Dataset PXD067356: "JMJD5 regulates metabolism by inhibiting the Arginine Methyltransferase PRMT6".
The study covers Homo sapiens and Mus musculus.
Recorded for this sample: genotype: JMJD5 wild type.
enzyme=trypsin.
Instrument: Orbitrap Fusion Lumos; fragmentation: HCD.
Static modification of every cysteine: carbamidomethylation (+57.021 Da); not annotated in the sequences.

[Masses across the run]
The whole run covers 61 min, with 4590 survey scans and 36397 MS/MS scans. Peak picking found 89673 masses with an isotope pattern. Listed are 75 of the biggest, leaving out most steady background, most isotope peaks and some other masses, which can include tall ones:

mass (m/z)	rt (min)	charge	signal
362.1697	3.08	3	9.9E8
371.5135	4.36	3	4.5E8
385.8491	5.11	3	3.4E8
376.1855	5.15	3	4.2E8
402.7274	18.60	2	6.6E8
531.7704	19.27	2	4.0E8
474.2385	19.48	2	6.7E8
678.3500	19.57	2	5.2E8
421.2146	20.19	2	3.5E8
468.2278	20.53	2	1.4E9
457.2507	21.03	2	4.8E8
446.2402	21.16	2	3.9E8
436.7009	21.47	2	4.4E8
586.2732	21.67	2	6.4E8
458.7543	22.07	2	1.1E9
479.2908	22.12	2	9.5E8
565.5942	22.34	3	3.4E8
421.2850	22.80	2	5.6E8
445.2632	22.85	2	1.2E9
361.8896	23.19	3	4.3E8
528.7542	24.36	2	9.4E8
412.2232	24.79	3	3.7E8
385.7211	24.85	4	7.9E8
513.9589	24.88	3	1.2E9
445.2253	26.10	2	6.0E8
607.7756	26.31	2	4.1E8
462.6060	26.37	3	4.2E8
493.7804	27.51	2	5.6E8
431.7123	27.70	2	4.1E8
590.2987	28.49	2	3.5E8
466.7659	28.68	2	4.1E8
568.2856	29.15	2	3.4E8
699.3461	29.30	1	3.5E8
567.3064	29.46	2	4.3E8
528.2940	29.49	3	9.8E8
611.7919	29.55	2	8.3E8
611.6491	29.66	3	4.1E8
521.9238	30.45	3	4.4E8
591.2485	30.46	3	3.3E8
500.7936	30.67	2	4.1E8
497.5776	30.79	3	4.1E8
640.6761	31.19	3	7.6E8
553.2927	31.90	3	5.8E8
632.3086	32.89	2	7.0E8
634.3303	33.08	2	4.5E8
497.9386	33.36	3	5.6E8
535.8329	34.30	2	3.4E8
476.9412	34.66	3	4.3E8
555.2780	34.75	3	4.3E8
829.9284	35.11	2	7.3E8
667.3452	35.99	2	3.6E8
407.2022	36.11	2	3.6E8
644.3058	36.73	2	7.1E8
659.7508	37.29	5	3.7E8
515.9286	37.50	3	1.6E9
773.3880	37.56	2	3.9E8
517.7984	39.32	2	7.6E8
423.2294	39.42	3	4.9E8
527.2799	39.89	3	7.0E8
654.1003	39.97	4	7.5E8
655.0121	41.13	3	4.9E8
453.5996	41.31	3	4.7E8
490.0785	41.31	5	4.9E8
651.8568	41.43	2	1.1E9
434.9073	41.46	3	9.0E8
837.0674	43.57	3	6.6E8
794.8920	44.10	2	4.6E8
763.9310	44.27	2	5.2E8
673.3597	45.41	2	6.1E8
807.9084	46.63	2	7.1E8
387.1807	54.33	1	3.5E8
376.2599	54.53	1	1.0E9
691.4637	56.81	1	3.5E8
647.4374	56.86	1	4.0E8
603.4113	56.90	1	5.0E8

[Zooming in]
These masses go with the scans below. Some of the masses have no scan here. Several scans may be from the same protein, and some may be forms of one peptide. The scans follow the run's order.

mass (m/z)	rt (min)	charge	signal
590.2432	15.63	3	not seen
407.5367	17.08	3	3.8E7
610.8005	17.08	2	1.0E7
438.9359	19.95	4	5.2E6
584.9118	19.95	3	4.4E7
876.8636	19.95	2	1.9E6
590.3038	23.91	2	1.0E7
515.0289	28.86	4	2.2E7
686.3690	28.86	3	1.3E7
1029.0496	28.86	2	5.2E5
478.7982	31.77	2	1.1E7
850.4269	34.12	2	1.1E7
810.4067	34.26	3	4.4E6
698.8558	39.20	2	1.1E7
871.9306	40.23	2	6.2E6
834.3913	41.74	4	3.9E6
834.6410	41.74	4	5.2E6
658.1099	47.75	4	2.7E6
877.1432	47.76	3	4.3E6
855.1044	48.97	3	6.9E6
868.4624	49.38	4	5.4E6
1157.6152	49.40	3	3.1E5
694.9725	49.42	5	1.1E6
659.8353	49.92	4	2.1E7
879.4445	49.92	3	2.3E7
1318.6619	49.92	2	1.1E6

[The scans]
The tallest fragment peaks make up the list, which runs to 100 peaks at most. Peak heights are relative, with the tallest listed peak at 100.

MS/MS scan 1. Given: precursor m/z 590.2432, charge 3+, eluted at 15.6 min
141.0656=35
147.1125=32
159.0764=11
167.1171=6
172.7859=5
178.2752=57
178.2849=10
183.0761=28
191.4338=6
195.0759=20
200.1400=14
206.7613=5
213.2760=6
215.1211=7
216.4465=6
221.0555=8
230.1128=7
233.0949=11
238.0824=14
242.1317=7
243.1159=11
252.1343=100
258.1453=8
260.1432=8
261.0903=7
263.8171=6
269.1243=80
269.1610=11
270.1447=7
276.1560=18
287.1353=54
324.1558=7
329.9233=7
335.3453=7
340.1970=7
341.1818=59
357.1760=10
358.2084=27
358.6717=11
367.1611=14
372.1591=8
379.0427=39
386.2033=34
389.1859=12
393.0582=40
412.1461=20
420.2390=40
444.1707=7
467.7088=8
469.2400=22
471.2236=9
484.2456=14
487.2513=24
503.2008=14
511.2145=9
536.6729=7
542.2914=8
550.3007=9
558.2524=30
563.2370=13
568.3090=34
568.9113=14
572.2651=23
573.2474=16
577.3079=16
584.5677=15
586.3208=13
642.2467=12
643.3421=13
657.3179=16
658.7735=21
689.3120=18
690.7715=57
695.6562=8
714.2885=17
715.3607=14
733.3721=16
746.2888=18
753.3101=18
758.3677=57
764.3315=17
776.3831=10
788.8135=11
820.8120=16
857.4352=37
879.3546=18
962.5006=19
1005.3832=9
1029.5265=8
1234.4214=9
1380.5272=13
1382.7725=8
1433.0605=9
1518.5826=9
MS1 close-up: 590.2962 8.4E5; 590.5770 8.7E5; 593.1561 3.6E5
Peptide matches:
1. KMEPYDDHSNM[Oxidation]EEK (99%)
Peak labels: {"y11^2": 690.7715, "y1": 147.1125, "y11-CH4SO^2": 658.7735, "y6-CH4SO": 689.3120, "y2": 276.1560, "b7": 879.3546, "y12-H2O^2": 746.2888, "y6": 753.3101, "b6": 764.3315, "y13^2": 820.8120, "parent-NH3^3": 584.5677, "parent-CH4SO^3": 568.9113, "y8^2": 503.2008, "y11": 1380.5272, "y10^2": 642.2467, "b3": 389.1859, "b2-NH3": 243.1159, "y13-CH4SO^2": 788.8135, "y8": 1005.3832, "b2": 260.1432, "y2-H2O": 258.1453, "b3-NH3": 372.1591, "b2-H2O": 242.1317}

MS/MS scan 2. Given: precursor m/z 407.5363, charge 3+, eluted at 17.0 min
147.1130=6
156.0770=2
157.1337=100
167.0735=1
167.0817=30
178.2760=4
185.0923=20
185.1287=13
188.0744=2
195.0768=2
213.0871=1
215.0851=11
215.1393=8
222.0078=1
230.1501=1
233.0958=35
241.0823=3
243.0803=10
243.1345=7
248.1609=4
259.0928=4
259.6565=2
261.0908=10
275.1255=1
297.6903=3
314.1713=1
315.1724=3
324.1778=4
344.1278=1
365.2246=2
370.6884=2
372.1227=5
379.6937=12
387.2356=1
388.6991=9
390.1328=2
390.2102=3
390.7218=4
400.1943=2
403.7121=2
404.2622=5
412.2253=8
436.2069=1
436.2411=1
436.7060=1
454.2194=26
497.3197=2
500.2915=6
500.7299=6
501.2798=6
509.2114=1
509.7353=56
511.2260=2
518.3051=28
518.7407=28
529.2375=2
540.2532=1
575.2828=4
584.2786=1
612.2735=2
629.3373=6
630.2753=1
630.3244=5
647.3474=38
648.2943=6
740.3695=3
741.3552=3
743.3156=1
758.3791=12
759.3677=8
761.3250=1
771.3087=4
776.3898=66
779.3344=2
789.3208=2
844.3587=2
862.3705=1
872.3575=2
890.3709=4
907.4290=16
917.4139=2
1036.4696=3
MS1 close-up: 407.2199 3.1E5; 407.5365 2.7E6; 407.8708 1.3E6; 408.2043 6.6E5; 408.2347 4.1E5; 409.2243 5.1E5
Peptide matches:
1. AIEMEENRTK (99%)
Peak labels: {"a2": 157.1337, "y6": 776.3898, "y8-H2O^2": 509.7353, "y5": 647.3474, "EM-CO internal": 233.0958, "y4": 518.3051, "y8^2": 518.7407, "y7^2": 454.2194, "y7": 907.4290, "b2": 185.1287, "y6-H2O": 758.3791, "y6-H2O^2": 379.6937, "EM-H2O internal": 243.0803, "EM internal": 261.0908, "y6^2": 388.6991, "IE-CO internal": 215.1393, "y6-NH3": 759.3677, "IE internal": 243.1345, "y1": 147.1130, "y4-H2O": 500.2915, "y4-NH3": 501.2798, "y5-H2O": 629.3373, "EME-H2O internal": 372.1227, "y3": 404.2622, "y5-NH3": 630.3244, "y5^2": 324.1778, "EE internal": 259.0928, "y9^2": 575.2828, "y2": 248.1609, "y8": 1036.4696, "y5-H2O^2": 315.1724, "EE-H2O internal": 241.0823, "b9-NH3^2": 529.2375, "y4^2": 259.6565, "EME internal": 390.1328, "ENR internal": 400.1943, "y3-NH3": 387.2356, "b3": 314.1713, "y2-H2O": 230.1501}

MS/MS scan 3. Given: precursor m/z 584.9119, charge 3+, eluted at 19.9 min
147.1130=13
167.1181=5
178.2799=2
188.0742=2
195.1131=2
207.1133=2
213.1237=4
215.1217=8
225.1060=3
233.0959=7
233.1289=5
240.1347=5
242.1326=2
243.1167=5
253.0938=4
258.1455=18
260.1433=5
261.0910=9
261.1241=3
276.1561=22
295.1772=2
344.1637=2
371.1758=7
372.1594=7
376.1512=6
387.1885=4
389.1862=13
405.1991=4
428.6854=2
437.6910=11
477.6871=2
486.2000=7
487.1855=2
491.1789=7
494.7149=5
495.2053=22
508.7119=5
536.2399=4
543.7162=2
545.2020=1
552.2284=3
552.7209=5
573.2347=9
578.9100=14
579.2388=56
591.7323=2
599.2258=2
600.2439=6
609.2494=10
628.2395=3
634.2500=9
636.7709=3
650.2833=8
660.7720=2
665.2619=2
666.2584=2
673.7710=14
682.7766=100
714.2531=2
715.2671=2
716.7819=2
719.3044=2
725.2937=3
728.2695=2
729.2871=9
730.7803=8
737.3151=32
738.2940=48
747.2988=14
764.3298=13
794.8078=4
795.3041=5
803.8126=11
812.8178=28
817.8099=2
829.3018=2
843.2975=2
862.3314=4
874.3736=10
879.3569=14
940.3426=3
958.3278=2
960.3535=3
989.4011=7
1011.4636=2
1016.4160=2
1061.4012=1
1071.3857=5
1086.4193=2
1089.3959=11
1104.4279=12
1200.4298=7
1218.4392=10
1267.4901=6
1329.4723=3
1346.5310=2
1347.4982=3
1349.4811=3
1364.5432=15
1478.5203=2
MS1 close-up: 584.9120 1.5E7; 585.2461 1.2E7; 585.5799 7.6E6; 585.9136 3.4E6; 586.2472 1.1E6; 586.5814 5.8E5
Against scan 1, the neutral mass is about 15.99 Da lighter. The peaks in common include that scan's b2, b3, b6, b7, y1 and y2. Shifted by that mass, divided by the ion's charge: that scan's y6 to 737.3151, y8 to 989.4011, y8^2 to 495.2053, y10^2 to 634.2500, y11 to 1364.5432.
Peptide matches:
1. KMEPYDDHSNMEEK (99%)
Peak labels: {"y11^2": 682.7766, "parent-NH3^3": 579.2388, "y12-H2O^2": 738.2940, "y6": 737.3151, "y13^2": 812.8178, "y8^2": 495.2053, "y2": 276.1561, "y2-H2O": 258.1455, "y11": 1364.5432, "y12^2": 747.2988, "parent-H2O^3": 578.9100, "y11-H2O^2": 673.7710, "b7": 879.3569, "b6": 764.3298, "y1": 147.1130, "b3": 389.1862, "y9": 1104.4279, "y7^2": 437.6910, "b13^2": 803.8126, "y7": 874.3736, "b10^2": 609.2494, "y10^2": 634.2500, "ME internal": 261.0910, "y5": 650.2833, "b12-NH3^2": 730.7803, "b3-NH3": 372.1594, "PYDD internal": 491.1789, "y8-H2O^2": 486.2000, "ME-CO internal": 233.0959, "b3-H2O": 371.1758, "y8": 989.4011, "y10": 1267.4901, "b10-H2O^2": 600.2439, "PYD internal": 376.1512, "b2-NH3": 243.1167, "b8^2": 508.7119, "b2": 260.1433, "PY-CO internal": 233.1289, "b13-NH3^2": 795.3041, "y9^2": 552.7209, "y4": 536.2399, "b13-H2O^2": 794.8078, "y3": 405.1991, "DH internal": 253.0938, "y3-H2O": 387.1885, "b7-NH3": 862.3314, "PYDDH internal": 628.2395, "b9^2": 552.2284, "PY internal": 261.1241, "y7-H2O^2": 428.6854, "b11-NH3^2": 666.2584, "y11-H2O": 1346.5310, "b9-NH3^2": 543.7162, "PYDDHS internal": 715.2671, "b9-NH3": 1086.4193, "b2-H2O": 242.1326, "y6-H2O": 719.3044, "b8": 1016.4160}

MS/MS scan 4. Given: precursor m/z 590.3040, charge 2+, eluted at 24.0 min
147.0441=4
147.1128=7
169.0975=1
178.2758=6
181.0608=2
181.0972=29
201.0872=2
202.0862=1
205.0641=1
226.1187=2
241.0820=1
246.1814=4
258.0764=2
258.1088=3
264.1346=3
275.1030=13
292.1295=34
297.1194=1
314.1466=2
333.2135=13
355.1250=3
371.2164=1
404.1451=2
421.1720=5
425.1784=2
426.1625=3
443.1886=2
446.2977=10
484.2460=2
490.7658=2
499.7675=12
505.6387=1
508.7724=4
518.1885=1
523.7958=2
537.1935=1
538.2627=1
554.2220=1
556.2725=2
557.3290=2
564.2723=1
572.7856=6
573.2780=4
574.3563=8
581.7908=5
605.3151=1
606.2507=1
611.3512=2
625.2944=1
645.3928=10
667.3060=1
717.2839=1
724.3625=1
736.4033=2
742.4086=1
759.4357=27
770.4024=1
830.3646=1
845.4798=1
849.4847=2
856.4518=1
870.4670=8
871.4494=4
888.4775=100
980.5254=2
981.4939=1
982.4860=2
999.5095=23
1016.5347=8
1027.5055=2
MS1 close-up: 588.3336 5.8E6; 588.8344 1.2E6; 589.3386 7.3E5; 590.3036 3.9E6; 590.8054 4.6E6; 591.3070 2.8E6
Peptide matches:
1. YQENAQLSVK (99%)
Peak labels: {"y8": 888.4775, "b2": 292.1295, "y7": 759.4357, "y9-NH3": 999.5095, "y3": 333.2135, "b2-NH3": 275.1030, "y9-H2O^2": 499.7675, "y6": 645.3928, "y4": 446.2977, "y8-H2O": 870.4670, "y5": 574.3563, "y9": 1016.5347, "y1": 147.1128, "b3": 421.1720, "parent-NH3^2": 581.7908, "y2": 246.1814, "y8-NH3": 871.4494, "y9^2": 508.7724, "a2": 264.1346, "QE internal": 258.1088, "QENA internal": 443.1886, "b3-NH3": 404.1451, "NAQ internal": 314.1466, "y5-NH3": 557.3290, "y7-H2O^2": 371.2164, "b5": 606.2507, "b6-NH3": 717.2839, "y7-NH3": 742.4086, "b4-NH3": 518.1885, "b7-NH3": 830.3646}

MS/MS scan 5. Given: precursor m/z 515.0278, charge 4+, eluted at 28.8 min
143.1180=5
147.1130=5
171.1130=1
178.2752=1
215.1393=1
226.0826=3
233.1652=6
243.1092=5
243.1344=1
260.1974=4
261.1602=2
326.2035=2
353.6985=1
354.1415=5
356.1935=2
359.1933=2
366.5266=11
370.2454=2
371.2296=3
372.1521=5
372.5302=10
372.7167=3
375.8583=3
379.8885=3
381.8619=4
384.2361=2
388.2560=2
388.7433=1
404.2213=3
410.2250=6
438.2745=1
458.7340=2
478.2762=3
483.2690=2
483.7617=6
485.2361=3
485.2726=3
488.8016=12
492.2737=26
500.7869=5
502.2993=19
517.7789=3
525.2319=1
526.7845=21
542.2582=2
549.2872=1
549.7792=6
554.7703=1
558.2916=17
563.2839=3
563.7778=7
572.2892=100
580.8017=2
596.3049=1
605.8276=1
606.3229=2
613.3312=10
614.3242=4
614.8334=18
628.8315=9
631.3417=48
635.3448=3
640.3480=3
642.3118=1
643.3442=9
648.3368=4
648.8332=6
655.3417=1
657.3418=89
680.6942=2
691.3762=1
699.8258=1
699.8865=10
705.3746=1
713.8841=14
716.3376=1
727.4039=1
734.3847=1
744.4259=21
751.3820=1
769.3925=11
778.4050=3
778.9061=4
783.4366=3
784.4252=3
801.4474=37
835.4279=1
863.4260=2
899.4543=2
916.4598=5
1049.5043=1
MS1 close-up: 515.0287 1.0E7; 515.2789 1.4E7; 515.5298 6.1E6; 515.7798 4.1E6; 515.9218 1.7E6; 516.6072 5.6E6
Peptide matches:
1. QVRNLRSECIGLENQIK (99%)
Peak labels: {"b9^2": 572.2892, "b11^2": 657.3418, "y5": 631.3417, "y7": 801.4474, "b8^2": 492.2737, "y6": 744.4259, "y4": 502.2993, "b12^2": 713.8841, "y5-H2O": 613.3312, "b10^2": 628.8315, "b9-NH3^2": 563.7778, "b11-NH3^2": 648.8332, "b8-NH3^2": 483.7617, "y1": 147.1130, "ENQ-H2O internal": 354.1415, "ENQ internal": 372.1521, "NQ internal": 243.1092, "IG-CO internal": 143.1180, "y2": 260.1974, "b9^3": 381.8619, "b11-H2O^2": 648.3368, "b13^2 isotope": 778.9061, "b13^2": 778.4050, "LENQ internal": 485.2361, "y3-NH3": 371.2296, "b9-H2O^2": 563.2839, "y6^2": 372.7167, "y7-NH3": 784.4252, "y4-NH3": 485.2726, "y7-H2O": 783.4366, "y3": 388.2560, "b15^2": 899.4543, "b3": 384.2361, "y3-H2O": 370.2454, "NQI internal": 356.1935, "b8-H2O^2": 483.2690, "IG internal": 171.1130, "LE internal": 243.1344, "b14^2": 835.4279, "b12-NH3^2": 705.3746, "y6-NH3": 727.4039, "LE-CO internal": 215.1393}

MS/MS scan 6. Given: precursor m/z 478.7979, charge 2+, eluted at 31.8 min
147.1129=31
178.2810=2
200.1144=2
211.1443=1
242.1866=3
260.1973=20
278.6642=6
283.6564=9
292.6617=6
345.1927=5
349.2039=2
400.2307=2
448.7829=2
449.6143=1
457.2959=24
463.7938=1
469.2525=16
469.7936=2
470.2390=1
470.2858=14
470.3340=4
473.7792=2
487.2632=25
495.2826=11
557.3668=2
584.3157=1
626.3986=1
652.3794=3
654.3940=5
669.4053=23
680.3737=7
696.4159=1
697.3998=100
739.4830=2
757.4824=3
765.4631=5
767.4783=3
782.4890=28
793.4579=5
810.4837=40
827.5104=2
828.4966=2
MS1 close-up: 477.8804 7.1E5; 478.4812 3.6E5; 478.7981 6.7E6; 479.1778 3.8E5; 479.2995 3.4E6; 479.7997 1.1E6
Peptide matches:
1. [Carbamyl]-RSLSPLIK (85%)
Peak labels: {"b6": 697.3998, "b7": 810.4837, "y1": 147.1129, "a7": 782.4890, "b4": 487.2632, "a6": 669.4053, "y2": 260.1973, "b4-H2O": 469.2525, "parent-NH3^2": 470.2858, "b5-H2O^2": 283.6564, "b6-NH3": 680.3737, "b5^2": 292.6617, "b7-NH3": 793.4579, "y4": 470.3340, "y7": 757.4824, "y2-H2O": 242.1866, "b6^2": 349.2039, "parent-H2O^2": 469.7936, "b1": 200.1144, "y5": 557.3668, "b3": 400.2307, "b4-NH3": 470.2390, "PL internal": 211.1443, "b5": 584.3157}

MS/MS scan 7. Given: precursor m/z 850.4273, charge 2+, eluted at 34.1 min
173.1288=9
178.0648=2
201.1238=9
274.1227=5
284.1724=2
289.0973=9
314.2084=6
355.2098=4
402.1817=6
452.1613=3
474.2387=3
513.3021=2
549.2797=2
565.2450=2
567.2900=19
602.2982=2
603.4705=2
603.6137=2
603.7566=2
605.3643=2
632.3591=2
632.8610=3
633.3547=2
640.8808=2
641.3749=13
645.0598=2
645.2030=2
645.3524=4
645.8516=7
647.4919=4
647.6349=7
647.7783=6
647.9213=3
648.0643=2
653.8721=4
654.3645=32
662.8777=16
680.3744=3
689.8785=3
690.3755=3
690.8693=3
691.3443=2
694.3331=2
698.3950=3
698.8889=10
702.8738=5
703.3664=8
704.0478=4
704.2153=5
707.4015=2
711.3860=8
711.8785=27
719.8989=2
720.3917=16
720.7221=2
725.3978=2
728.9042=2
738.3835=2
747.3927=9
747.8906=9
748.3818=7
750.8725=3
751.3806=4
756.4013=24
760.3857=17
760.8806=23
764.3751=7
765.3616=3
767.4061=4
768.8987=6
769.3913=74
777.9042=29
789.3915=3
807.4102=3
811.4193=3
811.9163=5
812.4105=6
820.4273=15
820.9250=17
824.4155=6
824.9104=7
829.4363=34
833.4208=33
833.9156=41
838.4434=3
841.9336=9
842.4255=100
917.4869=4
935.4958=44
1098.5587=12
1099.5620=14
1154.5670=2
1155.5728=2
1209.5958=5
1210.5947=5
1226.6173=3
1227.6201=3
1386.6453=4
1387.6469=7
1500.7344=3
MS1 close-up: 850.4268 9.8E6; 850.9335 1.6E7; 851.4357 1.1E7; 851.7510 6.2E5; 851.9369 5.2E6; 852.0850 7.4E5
Peptide matches:
1. SILCQYPASLPDAHK (99%)
Peak labels: {"y9": 935.4958, "y5": 567.2900, "y8-H2O": 820.4273, "y10 isotope": 1099.5620, "y10": 1098.5587, "a2": 173.1288, "b2": 201.1238, "b3": 314.2084, "y11-NH3 isotope": 1210.5947, "y11-NH3": 1209.5958, "y3": 355.2098, "y12": 1386.6453, "y7": 767.4061, "y9-H2O": 917.4869, "y6": 680.3744, "y11 isotope": 1227.6201, "b6": 765.3616, "b4": 474.2387, "y8": 838.4434, "y11": 1226.6173, "y2": 284.1724, "y5-H2O": 549.2797, "b5": 602.2982}

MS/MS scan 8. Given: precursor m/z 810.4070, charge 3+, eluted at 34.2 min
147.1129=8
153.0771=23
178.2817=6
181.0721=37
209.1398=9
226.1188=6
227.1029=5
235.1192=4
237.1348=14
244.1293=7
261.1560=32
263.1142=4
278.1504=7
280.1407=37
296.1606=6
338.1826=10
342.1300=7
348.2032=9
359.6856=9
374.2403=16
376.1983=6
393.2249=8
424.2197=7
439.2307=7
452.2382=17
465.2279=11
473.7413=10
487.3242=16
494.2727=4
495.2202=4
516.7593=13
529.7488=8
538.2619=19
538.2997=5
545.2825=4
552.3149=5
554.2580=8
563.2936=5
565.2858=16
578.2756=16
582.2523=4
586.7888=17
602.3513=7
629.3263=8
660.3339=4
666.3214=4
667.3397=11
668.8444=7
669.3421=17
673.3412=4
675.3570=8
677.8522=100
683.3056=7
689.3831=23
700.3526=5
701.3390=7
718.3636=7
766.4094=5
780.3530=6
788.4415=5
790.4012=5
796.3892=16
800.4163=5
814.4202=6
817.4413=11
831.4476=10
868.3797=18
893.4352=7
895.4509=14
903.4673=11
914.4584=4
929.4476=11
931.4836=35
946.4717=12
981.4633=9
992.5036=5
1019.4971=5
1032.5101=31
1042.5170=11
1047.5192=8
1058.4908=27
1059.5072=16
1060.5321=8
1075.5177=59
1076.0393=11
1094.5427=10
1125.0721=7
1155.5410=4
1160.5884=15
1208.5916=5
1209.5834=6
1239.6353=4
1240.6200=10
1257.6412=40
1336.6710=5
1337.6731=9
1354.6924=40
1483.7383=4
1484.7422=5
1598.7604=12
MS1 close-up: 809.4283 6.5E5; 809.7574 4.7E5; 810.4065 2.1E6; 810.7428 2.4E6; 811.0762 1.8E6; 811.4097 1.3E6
Peptide matches:
1. [Carbamyl]-HVLTSHIDEPPTQNQSDLLNK (90%)
Peak labels: {"y12^2": 677.8522, "b9": 1075.5177, "y12": 1354.6924, "y11": 1257.6412, "b2": 280.1407, "b1": 181.0721, "y8": 931.4836, "y2": 261.1560, "y6": 689.3831, "a1": 153.0771, "b9^2": 538.2619, "y12-NH3^2": 669.3421, "b10^2": 586.7888, "y3": 374.2403, "y4": 487.3242, "y10": 1160.5884, "y14": 1598.7604, "b8": 946.4717, "y7": 817.4413, "y9-NH3": 1042.5170, "b8^2": 473.7413, "SHI internal": 338.1826, "y11-NH3": 1240.6200, "b7": 831.4476, "b6^2": 359.6856, "y12-NH3": 1337.6731, "a9": 1047.5192, "y11^2": 629.3263, "b3": 393.2249, "y1": 147.1129, "b6": 718.3636, "DEP internal": 342.1300, "y20^2": 1125.0721, "PPTQ internal": 424.2197, "PPT-H2O internal": 278.1504, "y12-H2O^2": 668.8444, "LTSH internal": 439.2307, "y5": 602.3513, "y2-NH3": 244.1293, "PPT internal": 296.1606, "b6-H2O": 700.3526, "y7-NH3": 800.4163, "y13 isotope": 1484.7422, "EP internal": 227.1029, "b5-H2O": 563.2936, "HIDE internal": 495.2202, "y13": 1483.7383, "b4": 494.2727, "y11-H2O": 1239.6353, "PPTQNQ internal": 666.3214, "y8-NH3": 914.4584}

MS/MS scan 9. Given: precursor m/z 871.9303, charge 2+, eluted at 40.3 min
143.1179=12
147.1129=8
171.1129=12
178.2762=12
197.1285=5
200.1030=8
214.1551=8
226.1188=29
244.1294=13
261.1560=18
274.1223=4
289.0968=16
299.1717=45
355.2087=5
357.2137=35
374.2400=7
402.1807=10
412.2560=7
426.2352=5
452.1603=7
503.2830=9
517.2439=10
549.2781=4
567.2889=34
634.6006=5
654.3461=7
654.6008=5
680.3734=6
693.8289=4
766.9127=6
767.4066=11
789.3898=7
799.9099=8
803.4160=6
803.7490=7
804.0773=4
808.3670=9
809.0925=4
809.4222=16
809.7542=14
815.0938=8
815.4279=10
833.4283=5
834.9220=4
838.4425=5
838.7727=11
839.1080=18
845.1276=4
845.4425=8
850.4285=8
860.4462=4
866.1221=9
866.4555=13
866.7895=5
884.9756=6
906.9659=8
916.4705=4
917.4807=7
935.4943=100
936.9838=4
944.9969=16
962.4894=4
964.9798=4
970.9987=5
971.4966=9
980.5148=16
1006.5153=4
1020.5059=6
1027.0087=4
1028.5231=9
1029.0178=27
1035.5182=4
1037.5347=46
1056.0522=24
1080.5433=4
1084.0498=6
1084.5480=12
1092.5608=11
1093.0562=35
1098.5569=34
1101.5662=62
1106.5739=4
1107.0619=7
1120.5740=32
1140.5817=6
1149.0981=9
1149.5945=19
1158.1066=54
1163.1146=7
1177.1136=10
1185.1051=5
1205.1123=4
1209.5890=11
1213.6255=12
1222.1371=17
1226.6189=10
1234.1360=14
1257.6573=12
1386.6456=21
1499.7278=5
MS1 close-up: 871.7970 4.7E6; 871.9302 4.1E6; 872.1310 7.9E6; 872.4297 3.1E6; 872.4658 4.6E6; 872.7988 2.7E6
Compared with scan 7, the neutral mass is about 43.01 Da heavier. Shared peaks include that scan's y5, y6, y7, y8, y9, y10, y11 and y12. Moved by the same mass: scan 7's b2 to 244.1294, b3 to 357.2137, b4 to 517.2439, b6 to 808.3670.
Peptide matches:
1. [Carbamyl]-SILCQYPASLPDAHK (85%)
Peak labels: {"y9": 935.4943, "b3": 357.2137, "y5": 567.2889, "y10": 1098.5569, "b2-H2O": 226.1188, "y12": 1386.6456, "b2": 244.1294, "y11-NH3": 1209.5890, "y7": 767.4066, "LCQ internal": 402.1807, "y11": 1226.6189, "b4": 517.2439, "b6": 808.3670, "y1": 147.1129, "CQY internal": 452.1603, "y9-H2O": 917.4807, "y6": 680.3734, "y3": 355.2087, "y13": 1499.7278, "y8": 838.4425, "y10-H2O": 1080.5433, "y12^2": 693.8289, "y5-H2O": 549.2781}

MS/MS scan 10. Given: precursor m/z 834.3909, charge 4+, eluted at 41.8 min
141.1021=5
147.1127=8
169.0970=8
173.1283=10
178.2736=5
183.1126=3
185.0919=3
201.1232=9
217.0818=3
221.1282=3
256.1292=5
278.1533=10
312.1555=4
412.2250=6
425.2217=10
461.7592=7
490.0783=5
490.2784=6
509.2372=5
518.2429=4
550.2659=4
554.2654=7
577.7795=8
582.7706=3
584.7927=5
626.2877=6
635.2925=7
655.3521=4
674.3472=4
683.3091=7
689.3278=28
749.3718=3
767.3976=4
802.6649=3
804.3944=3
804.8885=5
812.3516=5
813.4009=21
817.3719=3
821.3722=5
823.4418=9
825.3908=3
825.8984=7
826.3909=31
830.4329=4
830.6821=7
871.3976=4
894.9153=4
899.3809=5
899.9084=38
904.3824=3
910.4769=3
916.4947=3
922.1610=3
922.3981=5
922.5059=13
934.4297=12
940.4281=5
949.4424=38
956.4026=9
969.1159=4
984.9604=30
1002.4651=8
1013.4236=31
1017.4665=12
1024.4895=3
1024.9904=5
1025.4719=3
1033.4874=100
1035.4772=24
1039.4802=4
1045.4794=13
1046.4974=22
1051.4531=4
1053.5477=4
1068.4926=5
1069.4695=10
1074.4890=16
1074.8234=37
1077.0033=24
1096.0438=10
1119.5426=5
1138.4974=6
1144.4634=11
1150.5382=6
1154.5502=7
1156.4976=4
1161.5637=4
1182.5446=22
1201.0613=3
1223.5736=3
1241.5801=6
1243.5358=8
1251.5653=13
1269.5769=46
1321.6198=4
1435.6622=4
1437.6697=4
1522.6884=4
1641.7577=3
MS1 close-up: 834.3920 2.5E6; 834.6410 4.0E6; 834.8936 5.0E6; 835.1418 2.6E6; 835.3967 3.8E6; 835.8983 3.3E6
Peptide matches:
1. LSETSRMETFSPAVGNRIDVMGGSEEEFMK (99%)
Peak labels: {"y19^2": 1033.4874, "b11": 1269.5769, "y16^2": 899.9084, "y17^2": 949.4424, "y29^3 isotope": 1074.8234, "y9": 1013.4236, "y18^2": 984.9604, "y19^3": 689.3278, "b9": 1035.4772, "y20^2": 1077.0033, "b10": 1182.5446, "y29^3": 1074.4890, "y28^3": 1045.4794, "b11-H2O": 1251.5653, "b9-H2O": 1017.4665, "b8": 934.4297, "y10": 1144.4634, "b20^2": 1096.0438, "y3": 425.2217, "y2": 278.1533, "a2": 173.1283, "b2": 201.1232, "y8": 956.4026, "PA internal": 169.0970, "y27^3": 1002.4651, "y1": 147.1127, "y11": 1243.5358, "b11^2": 635.2925, "y4": 554.2654, "y5": 683.3091, "a10": 1154.5502, "a11": 1241.5801, "y21^2": 1150.5382, "b11-H2O^2": 626.2877, "y20-NH3^2": 1068.4926, "y6": 812.3516, "b9-H2O^2": 509.2372, "PA-CO internal": 141.1021, "y7": 899.3809, "SPA internal": 256.1292, "y19-H2O^2 isotope": 1024.9904, "b21^2": 1161.5637, "b5": 518.2429, "y15^2": 871.3976, "b13": 1437.6697, "b6": 674.3472, "b3-H2O": 312.1555, "b10-H2O^2": 582.7706, "b2-H2O": 183.1126, "y19-H2O^2": 1024.4895, "y22^2": 1201.0613, "SP internal": 185.0919, "SE internal": 217.0818}

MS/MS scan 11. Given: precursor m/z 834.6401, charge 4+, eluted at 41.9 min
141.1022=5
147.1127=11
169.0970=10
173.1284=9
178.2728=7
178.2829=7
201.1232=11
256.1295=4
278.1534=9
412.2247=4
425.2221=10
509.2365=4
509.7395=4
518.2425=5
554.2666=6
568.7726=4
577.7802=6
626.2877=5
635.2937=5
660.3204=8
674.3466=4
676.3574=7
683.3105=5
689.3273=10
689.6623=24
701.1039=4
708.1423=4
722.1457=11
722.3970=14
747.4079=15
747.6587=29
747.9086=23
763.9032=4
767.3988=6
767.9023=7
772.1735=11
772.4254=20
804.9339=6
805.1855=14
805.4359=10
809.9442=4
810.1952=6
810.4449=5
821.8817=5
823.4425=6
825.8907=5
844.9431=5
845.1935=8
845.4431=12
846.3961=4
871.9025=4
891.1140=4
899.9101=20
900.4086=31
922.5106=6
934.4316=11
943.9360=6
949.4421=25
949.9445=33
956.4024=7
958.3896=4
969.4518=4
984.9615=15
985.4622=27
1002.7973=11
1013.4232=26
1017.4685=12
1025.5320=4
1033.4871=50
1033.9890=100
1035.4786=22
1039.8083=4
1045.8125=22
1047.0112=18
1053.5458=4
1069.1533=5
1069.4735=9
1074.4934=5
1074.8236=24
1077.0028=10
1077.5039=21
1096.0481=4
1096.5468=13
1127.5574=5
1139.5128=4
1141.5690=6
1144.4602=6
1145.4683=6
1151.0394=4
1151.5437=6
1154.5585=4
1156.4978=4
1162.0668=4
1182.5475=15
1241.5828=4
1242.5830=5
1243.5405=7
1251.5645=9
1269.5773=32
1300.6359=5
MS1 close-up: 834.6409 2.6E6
Against scan 10, the neutral mass is about 1.00 Da heavier. Recurring here: scan 10's y2, y3, y4, y5, y8, y9, y10 and y11. Moved by the same mass, divided by the ion's charge: scan 10's b20^2 to 1096.5468, b21^2 to 1162.0668, y15^2 to 871.9025, y16^2 to 900.4086, y17^2 to 949.9445.
Peptide matches:
1. LSETSRMETFSPAVGN[Deamidated]RIDVMGGSEEEFMK (70%)
2. LSETSRMETFSPAVGNRIDVMGGSEEEFMK selected as M+1 (20%)
The 1 Da shift has two readings: isotope or deamidation.
Peak labels, taking the likeliest candidate: {"y19^2": 1033.9890, "y17^2": 949.9445, "b11": 1269.5773, "y16^2": 900.4086, "y18^2": 985.4622, "y9": 1013.4232, "y29^3": 1074.8236, "y19^3": 689.6623, "b9": 1035.4786, "y28^3": 1045.8125, "y20^2": 1077.5039, "b19^2": 1047.0112, "b10": 1182.5475, "b20^2": 1096.5468, "b9-H2O": 1017.4685, "y27^3": 1002.7973, "b2": 201.1232, "b8": 934.4316, "y1": 147.1127, "PA internal": 169.0970, "y3": 425.2221, "b11-H2O": 1251.5645, "a2": 173.1284, "y2": 278.1534, "y8": 956.4024, "y11": 1243.5405, "y10 isotope": 1145.4683, "y21^2 isotope": 1151.5437, "y4": 554.2666, "y10": 1144.4602, "b11-H2O^2": 626.2877, "PA-CO internal": 141.1022, "b11^2": 635.2937, "y5": 683.3105, "b5": 518.2425, "a11 isotope": 1242.5830, "b16-NH3^2": 846.3961, "SPA internal": 256.1295, "b9-H2O^2 isotope": 509.7395, "a10": 1154.5585, "a11": 1241.5828, "b6": 674.3466, "b9-H2O^2": 509.2365, "b21^2": 1162.0668, "y21^2": 1151.0394, "y15^2": 871.9025}

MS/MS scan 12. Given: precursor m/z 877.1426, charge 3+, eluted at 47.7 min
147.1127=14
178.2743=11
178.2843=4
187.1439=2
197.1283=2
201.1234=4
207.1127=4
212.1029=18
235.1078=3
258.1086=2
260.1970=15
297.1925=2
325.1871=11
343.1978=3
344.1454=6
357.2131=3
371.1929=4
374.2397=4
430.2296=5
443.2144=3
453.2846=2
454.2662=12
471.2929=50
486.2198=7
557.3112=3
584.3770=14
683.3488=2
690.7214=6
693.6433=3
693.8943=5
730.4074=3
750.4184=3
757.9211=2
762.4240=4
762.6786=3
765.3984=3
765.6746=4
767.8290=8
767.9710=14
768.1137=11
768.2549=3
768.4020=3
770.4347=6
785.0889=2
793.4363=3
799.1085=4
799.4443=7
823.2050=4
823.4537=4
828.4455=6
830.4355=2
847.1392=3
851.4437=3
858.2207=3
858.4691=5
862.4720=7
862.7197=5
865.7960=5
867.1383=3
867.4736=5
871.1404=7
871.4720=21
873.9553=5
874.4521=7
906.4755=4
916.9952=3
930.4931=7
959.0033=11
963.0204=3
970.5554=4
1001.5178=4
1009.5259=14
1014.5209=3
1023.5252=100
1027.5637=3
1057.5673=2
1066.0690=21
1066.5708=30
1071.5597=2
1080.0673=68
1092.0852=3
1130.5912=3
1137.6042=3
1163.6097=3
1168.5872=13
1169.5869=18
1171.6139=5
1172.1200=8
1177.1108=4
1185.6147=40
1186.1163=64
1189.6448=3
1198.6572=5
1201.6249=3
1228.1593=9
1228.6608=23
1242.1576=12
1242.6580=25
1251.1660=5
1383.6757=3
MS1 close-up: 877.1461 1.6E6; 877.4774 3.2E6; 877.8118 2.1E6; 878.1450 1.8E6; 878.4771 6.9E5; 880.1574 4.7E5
Peptide matches:
1. FSPVEQRLRTTIACSLGELPNLK (99%)
Peak labels: {"b18^2": 1023.5252, "b19^2": 1080.0673, "b21^2 isotope": 1186.1163, "y4": 471.2929, "b21^2": 1185.6147, "b22^2 isotope": 1242.6580, "parent-NH3^3": 871.4720, "PN internal": 212.1029, "y2": 260.1970, "y5": 584.3770, "y1": 147.1127, "y4-NH3": 454.2662, "b22^2": 1242.1576, "LPN internal": 325.1871, "b17^2": 959.0033, "parent-H2O^3": 871.1404, "y21^3 isotope": 799.4443, "b16^2": 930.4931, "b15^2 isotope": 874.4521, "y7": 770.4347, "y15-NH3^2": 828.4455, "b15^2": 873.9553, "y21^3": 799.1085, "y3": 374.2397, "SL internal": 201.1234, "y9": 970.5554, "a2": 207.1127, "b21-NH3^2": 1177.1108, "y10": 1130.5912, "b2": 235.1078, "y21-NH3^2": 1189.6448, "b18-H2O^2": 1014.5209, "b9^2": 557.3112, "y11": 1201.6249, "b13^2": 750.4184, "y6^2": 357.2131, "b14^2": 830.4355, "EQ internal": 258.1086, "b19-NH3^2": 1071.5597, "y4-H2O": 453.2846, "PV internal": 197.1283}

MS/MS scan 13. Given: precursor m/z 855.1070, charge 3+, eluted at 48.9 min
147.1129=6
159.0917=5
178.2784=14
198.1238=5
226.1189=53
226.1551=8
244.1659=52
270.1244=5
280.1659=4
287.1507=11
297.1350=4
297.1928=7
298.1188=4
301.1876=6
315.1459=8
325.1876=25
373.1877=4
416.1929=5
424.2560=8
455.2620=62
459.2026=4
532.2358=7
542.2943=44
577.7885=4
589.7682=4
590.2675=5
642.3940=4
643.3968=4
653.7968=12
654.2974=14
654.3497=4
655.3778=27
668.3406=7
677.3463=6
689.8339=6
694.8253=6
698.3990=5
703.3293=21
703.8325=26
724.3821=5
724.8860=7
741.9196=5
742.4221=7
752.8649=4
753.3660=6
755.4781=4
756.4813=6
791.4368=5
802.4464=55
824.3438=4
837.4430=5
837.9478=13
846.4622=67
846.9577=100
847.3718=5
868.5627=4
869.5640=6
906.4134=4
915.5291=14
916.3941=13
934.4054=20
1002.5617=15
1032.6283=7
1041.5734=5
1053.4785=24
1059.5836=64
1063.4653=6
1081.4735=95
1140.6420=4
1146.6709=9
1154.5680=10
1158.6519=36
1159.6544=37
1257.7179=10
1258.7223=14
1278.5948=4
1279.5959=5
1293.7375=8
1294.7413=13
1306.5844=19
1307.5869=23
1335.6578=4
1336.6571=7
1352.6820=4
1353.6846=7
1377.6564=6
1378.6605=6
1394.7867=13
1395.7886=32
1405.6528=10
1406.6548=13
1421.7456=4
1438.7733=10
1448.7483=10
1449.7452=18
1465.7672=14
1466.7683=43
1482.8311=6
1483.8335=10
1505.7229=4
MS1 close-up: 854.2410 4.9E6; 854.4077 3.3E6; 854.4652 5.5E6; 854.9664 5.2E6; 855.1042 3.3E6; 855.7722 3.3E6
Peptide matches:
1. RISGECGSSFPQVVGSLFLSPGGPK (99%)
Peak labels: {"b10": 1081.4735, "y11": 1059.5836, "y5": 455.2620, "y8": 802.4464, "PQ internal": 226.1189, "y2": 244.1659, "y6": 542.2943, "y12 isotope": 1159.6544, "y12": 1158.6519, "y7": 655.3778, "PQV internal": 325.1876, "a10": 1053.4785, "b12 isotope": 1307.5869, "b9": 934.4054, "b12": 1306.5844, "y10": 1002.5617, "b12^2 isotope": 654.2974, "y13 isotope": 1258.7223, "y9": 915.5291, "b13 isotope": 1406.6548, "b9-H2O": 916.3941, "b12^2": 653.7968, "b13": 1405.6528, "y15 isotope": 1483.8335, "y13": 1257.7179, "y2-H2O": 226.1551, "PQVV internal": 424.2560, "y15^2 isotope": 742.4221, "b10-H2O^2": 532.2358, "y15": 1482.8311, "y1": 147.1129, "b14^2 isotope": 753.3660, "a13 isotope": 1378.6605, "y3": 301.1876, "b10-H2O": 1063.4653, "a13": 1377.6564, "PQ-CO internal": 198.1238, "b8": 847.3718, "y15^2": 741.9196, "y11-H2O": 1041.5734, "a12 isotope": 1279.5959, "b11^2 isotope": 590.2675, "b11^2": 589.7682, "b14^2": 752.8649, "y12-H2O": 1140.6420, "a9": 906.4134, "FPQ internal": 373.1877, "a12": 1278.5948}

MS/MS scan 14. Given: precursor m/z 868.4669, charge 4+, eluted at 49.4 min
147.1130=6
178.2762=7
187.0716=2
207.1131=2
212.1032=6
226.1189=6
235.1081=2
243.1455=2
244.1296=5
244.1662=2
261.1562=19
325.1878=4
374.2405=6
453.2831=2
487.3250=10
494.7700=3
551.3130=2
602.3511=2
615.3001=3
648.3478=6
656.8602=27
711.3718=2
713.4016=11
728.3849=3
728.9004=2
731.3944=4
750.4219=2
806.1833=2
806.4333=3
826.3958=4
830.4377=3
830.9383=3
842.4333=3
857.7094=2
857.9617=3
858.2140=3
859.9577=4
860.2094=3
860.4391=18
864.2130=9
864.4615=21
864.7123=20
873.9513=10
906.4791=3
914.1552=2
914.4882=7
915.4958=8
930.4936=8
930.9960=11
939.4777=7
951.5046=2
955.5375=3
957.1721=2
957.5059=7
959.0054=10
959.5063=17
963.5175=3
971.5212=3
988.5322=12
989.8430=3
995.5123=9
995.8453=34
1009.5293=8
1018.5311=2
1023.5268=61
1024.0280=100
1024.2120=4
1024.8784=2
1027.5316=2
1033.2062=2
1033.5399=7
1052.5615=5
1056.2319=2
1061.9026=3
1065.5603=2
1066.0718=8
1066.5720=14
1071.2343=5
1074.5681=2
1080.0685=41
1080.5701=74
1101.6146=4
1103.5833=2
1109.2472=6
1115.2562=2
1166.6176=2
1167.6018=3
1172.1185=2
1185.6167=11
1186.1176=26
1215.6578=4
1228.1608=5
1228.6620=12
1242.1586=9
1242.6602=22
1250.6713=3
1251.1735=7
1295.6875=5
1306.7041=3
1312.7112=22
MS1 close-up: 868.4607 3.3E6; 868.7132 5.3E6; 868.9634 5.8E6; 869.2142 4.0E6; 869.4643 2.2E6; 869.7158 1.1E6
Against scan 12, the neutral mass is about 841.43 Da heavier. The peaks in common include that scan's b15^2, b16^2, b17^2, b18^2, b19^2, b21^2, b22^2 and y1. Shifted by that mass: that scan's y2 to 1101.6146 (y9 here), y3 to 1215.6578 (y10 here), y4 to 1312.7112 (y11 here).
Peptide matches:
1. FSPVEQRLRTTIACSLGELPNLKEEDILNK (99%)
Peak labels: {"b18^2 isotope": 1024.0280, "b19^2 isotope": 1080.5701, "b18^2": 1023.5268, "b19^2": 1080.0685, "y11^2": 656.8602, "b21^2 isotope": 1186.1176, "b22^2 isotope": 1242.6602, "y11": 1312.7112, "parent-NH3^4 isotope": 864.4615, "parent-NH3^4 2nd isotope": 864.7123, "y2": 261.1562, "y7": 860.4391, "b17^2 isotope": 959.5063, "y8": 988.5322, "b16^2 isotope": 930.9960, "y12^2": 713.4016, "b21^2": 1185.6167, "b17^2": 959.0054, "y4": 487.3250, "b15^2": 873.9513, "b26^3": 995.5123, "parent-NH3^4": 864.2130, "b22^2": 1242.1586, "b16^2": 930.4936, "b27^3 isotope": 1033.5399, "b24^3 isotope": 914.4882, "b25^3 isotope": 957.5059, "y3": 374.2405, "y11-NH3^2": 648.3478, "y1": 147.1130, "PN internal": 212.1032, "y2-NH3": 244.1296, "y11-NH3": 1295.6875, "y9": 1101.6146, "y6": 731.3944, "y10": 1215.6578, "LPN internal": 325.1878, "b14^2 isotope": 830.9383, "y8^2": 494.7700, "y7-H2O": 842.4333, "y14^2": 806.4333, "b14^2": 830.4377, "b27^3": 1033.2062, "b2": 235.1081, "a2": 207.1131, "b25^3": 957.1721, "y5": 602.3511, "b24^3": 914.1552, "GE internal": 187.0716, "y9^2": 551.3130, "y2-H2O": 243.1455, "PNLK internal": 453.2831, "y4^2": 244.1662, "PNLKEE internal": 711.3718, "b13^2": 750.4219}

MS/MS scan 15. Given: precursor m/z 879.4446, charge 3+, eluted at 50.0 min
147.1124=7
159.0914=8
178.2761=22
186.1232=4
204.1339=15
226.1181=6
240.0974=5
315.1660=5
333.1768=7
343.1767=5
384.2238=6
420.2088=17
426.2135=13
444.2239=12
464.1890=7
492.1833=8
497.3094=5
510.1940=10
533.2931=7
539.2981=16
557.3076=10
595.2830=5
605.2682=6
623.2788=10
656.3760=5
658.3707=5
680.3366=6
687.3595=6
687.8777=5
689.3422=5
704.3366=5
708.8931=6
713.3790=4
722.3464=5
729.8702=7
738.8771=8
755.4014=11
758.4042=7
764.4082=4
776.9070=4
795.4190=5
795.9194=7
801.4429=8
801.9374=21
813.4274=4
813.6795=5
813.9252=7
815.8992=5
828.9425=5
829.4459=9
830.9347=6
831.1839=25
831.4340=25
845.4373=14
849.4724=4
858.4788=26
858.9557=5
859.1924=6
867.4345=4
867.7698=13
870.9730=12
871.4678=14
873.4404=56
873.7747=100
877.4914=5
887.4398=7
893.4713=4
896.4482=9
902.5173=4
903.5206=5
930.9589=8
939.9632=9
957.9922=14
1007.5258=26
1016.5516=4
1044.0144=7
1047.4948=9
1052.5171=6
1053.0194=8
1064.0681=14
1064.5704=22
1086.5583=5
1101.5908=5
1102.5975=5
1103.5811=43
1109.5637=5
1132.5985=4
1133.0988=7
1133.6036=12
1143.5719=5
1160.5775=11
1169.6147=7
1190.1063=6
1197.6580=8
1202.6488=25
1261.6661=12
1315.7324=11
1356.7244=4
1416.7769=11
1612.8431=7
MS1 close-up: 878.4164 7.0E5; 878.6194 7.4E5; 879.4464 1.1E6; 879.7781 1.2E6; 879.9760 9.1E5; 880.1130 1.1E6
Peptide matches:
1. EQDHLVEEVARAVLSDSPQLSEGK (99%)
Peak labels: {"parent-NH3^3": 873.7747, "parent-H2O^3": 873.4404, "y19^2": 1007.5258, "y20^2 isotope": 1064.5704, "y4": 420.2088, "y2": 204.1339, "y8": 845.4373, "y20^2": 1064.0681, "y18^2": 957.9922, "y21^2 2nd isotope": 1133.6036, "y21^3": 755.4014, "y11": 1160.5775, "b4": 510.1940, "b5": 623.2788, "y10": 1047.4948, "b17^2": 939.9632, "y16^2 isotope": 829.4459, "b16^2": 896.4482, "b19^2 isotope": 1053.0194, "b13^2": 738.8771, "b17-H2O^2": 930.9589, "b4-H2O": 492.1833, "y21^2 isotope": 1133.0988, "y1": 147.1124, "y3": 333.1768, "b19-NH3^2": 1044.0144, "y5": 533.2931, "b16-H2O^2": 887.4398, "b14^2 isotope": 795.9194, "y7": 758.4042, "b13-H2O^2": 729.8702, "y22^2": 1190.1063, "b5-H2O": 605.2682, "PQ internal": 226.1181, "b12-H2O^2": 680.3366, "b19^2": 1052.5171, "y16^2": 828.9425, "a5": 595.2830, "b12^2": 689.3422, "b2-H2O": 240.0974, "y3-H2O": 315.1660, "b6": 722.3464, "b6-H2O": 704.3366, "b14^2": 795.4190, "y21^2": 1132.5985, "y2-H2O": 186.1232, "y17^2": 893.4713}

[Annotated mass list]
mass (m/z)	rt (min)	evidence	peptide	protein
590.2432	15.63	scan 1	KMEPYDDHSNM[Oxidation]EEK	HAUS6
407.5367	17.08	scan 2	AIEMEENRTK	HAUS6
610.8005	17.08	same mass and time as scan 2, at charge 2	AIEMEENRTK	HAUS6
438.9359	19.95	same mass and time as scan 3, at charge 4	KMEPYDDHSNMEEK	HAUS6
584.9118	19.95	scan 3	KMEPYDDHSNMEEK	HAUS6
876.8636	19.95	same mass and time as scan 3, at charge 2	KMEPYDDHSNMEEK	HAUS6
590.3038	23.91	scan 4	YQENAQLSVK	HAUS6
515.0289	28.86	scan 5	QVRNLRSECIGLENQIK	HAUS6
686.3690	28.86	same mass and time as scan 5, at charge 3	QVRNLRSECIGLENQIK	HAUS6
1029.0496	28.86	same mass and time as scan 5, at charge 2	QVRNLRSECIGLENQIK	HAUS6
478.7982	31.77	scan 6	[Carbamyl]-RSLSPLIK	HAUS6
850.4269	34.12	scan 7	SILCQYPASLPDAHK	HAUS6
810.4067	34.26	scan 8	[Carbamyl]-HVLTSHIDEPPTQNQSDLLNK	HAUS6
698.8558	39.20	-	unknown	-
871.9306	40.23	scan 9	[Carbamyl]-SILCQYPASLPDAHK	HAUS6
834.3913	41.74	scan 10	LSETSRMETFSPAVGNRIDVMGGSEEEFMK	HAUS6
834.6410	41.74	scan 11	LSETSRMETFSPAVGN[Deamidated]RIDVMGGSEEEFMK (uncertain)	HAUS6
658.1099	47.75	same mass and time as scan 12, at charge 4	FSPVEQRLRTTIACSLGELPNLK	HAUS6
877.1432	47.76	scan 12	FSPVEQRLRTTIACSLGELPNLK	HAUS6
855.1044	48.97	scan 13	RISGECGSSFPQVVGSLFLSPGGPK	HAUS6
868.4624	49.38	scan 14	FSPVEQRLRTTIACSLGELPNLKEEDILNK	HAUS6
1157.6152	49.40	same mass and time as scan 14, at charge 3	FSPVEQRLRTTIACSLGELPNLKEEDILNK	HAUS6
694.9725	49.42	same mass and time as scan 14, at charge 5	FSPVEQRLRTTIACSLGELPNLKEEDILNK	HAUS6
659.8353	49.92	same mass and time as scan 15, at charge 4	EQDHLVEEVARAVLSDSPQLSEGK	HAUS6
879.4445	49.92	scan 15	EQDHLVEEVARAVLSDSPQLSEGK	HAUS6
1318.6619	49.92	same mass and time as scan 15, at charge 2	EQDHLVEEVARAVLSDSPQLSEGK	HAUS6

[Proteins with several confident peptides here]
- Scans 1, 2, 3, 4, 5, 6, 7, 8, 9, 10, 11, 12, 13, 14 and 15: 12 peptides of HAUS augmin-like complex subunit 6 (HAUS6, Q7Z4H7). These scans cover residues 99-123, 190-230, 421-435, 536-559, 599-608, 669-689, 705-734 and 905-942 of its 955 residues.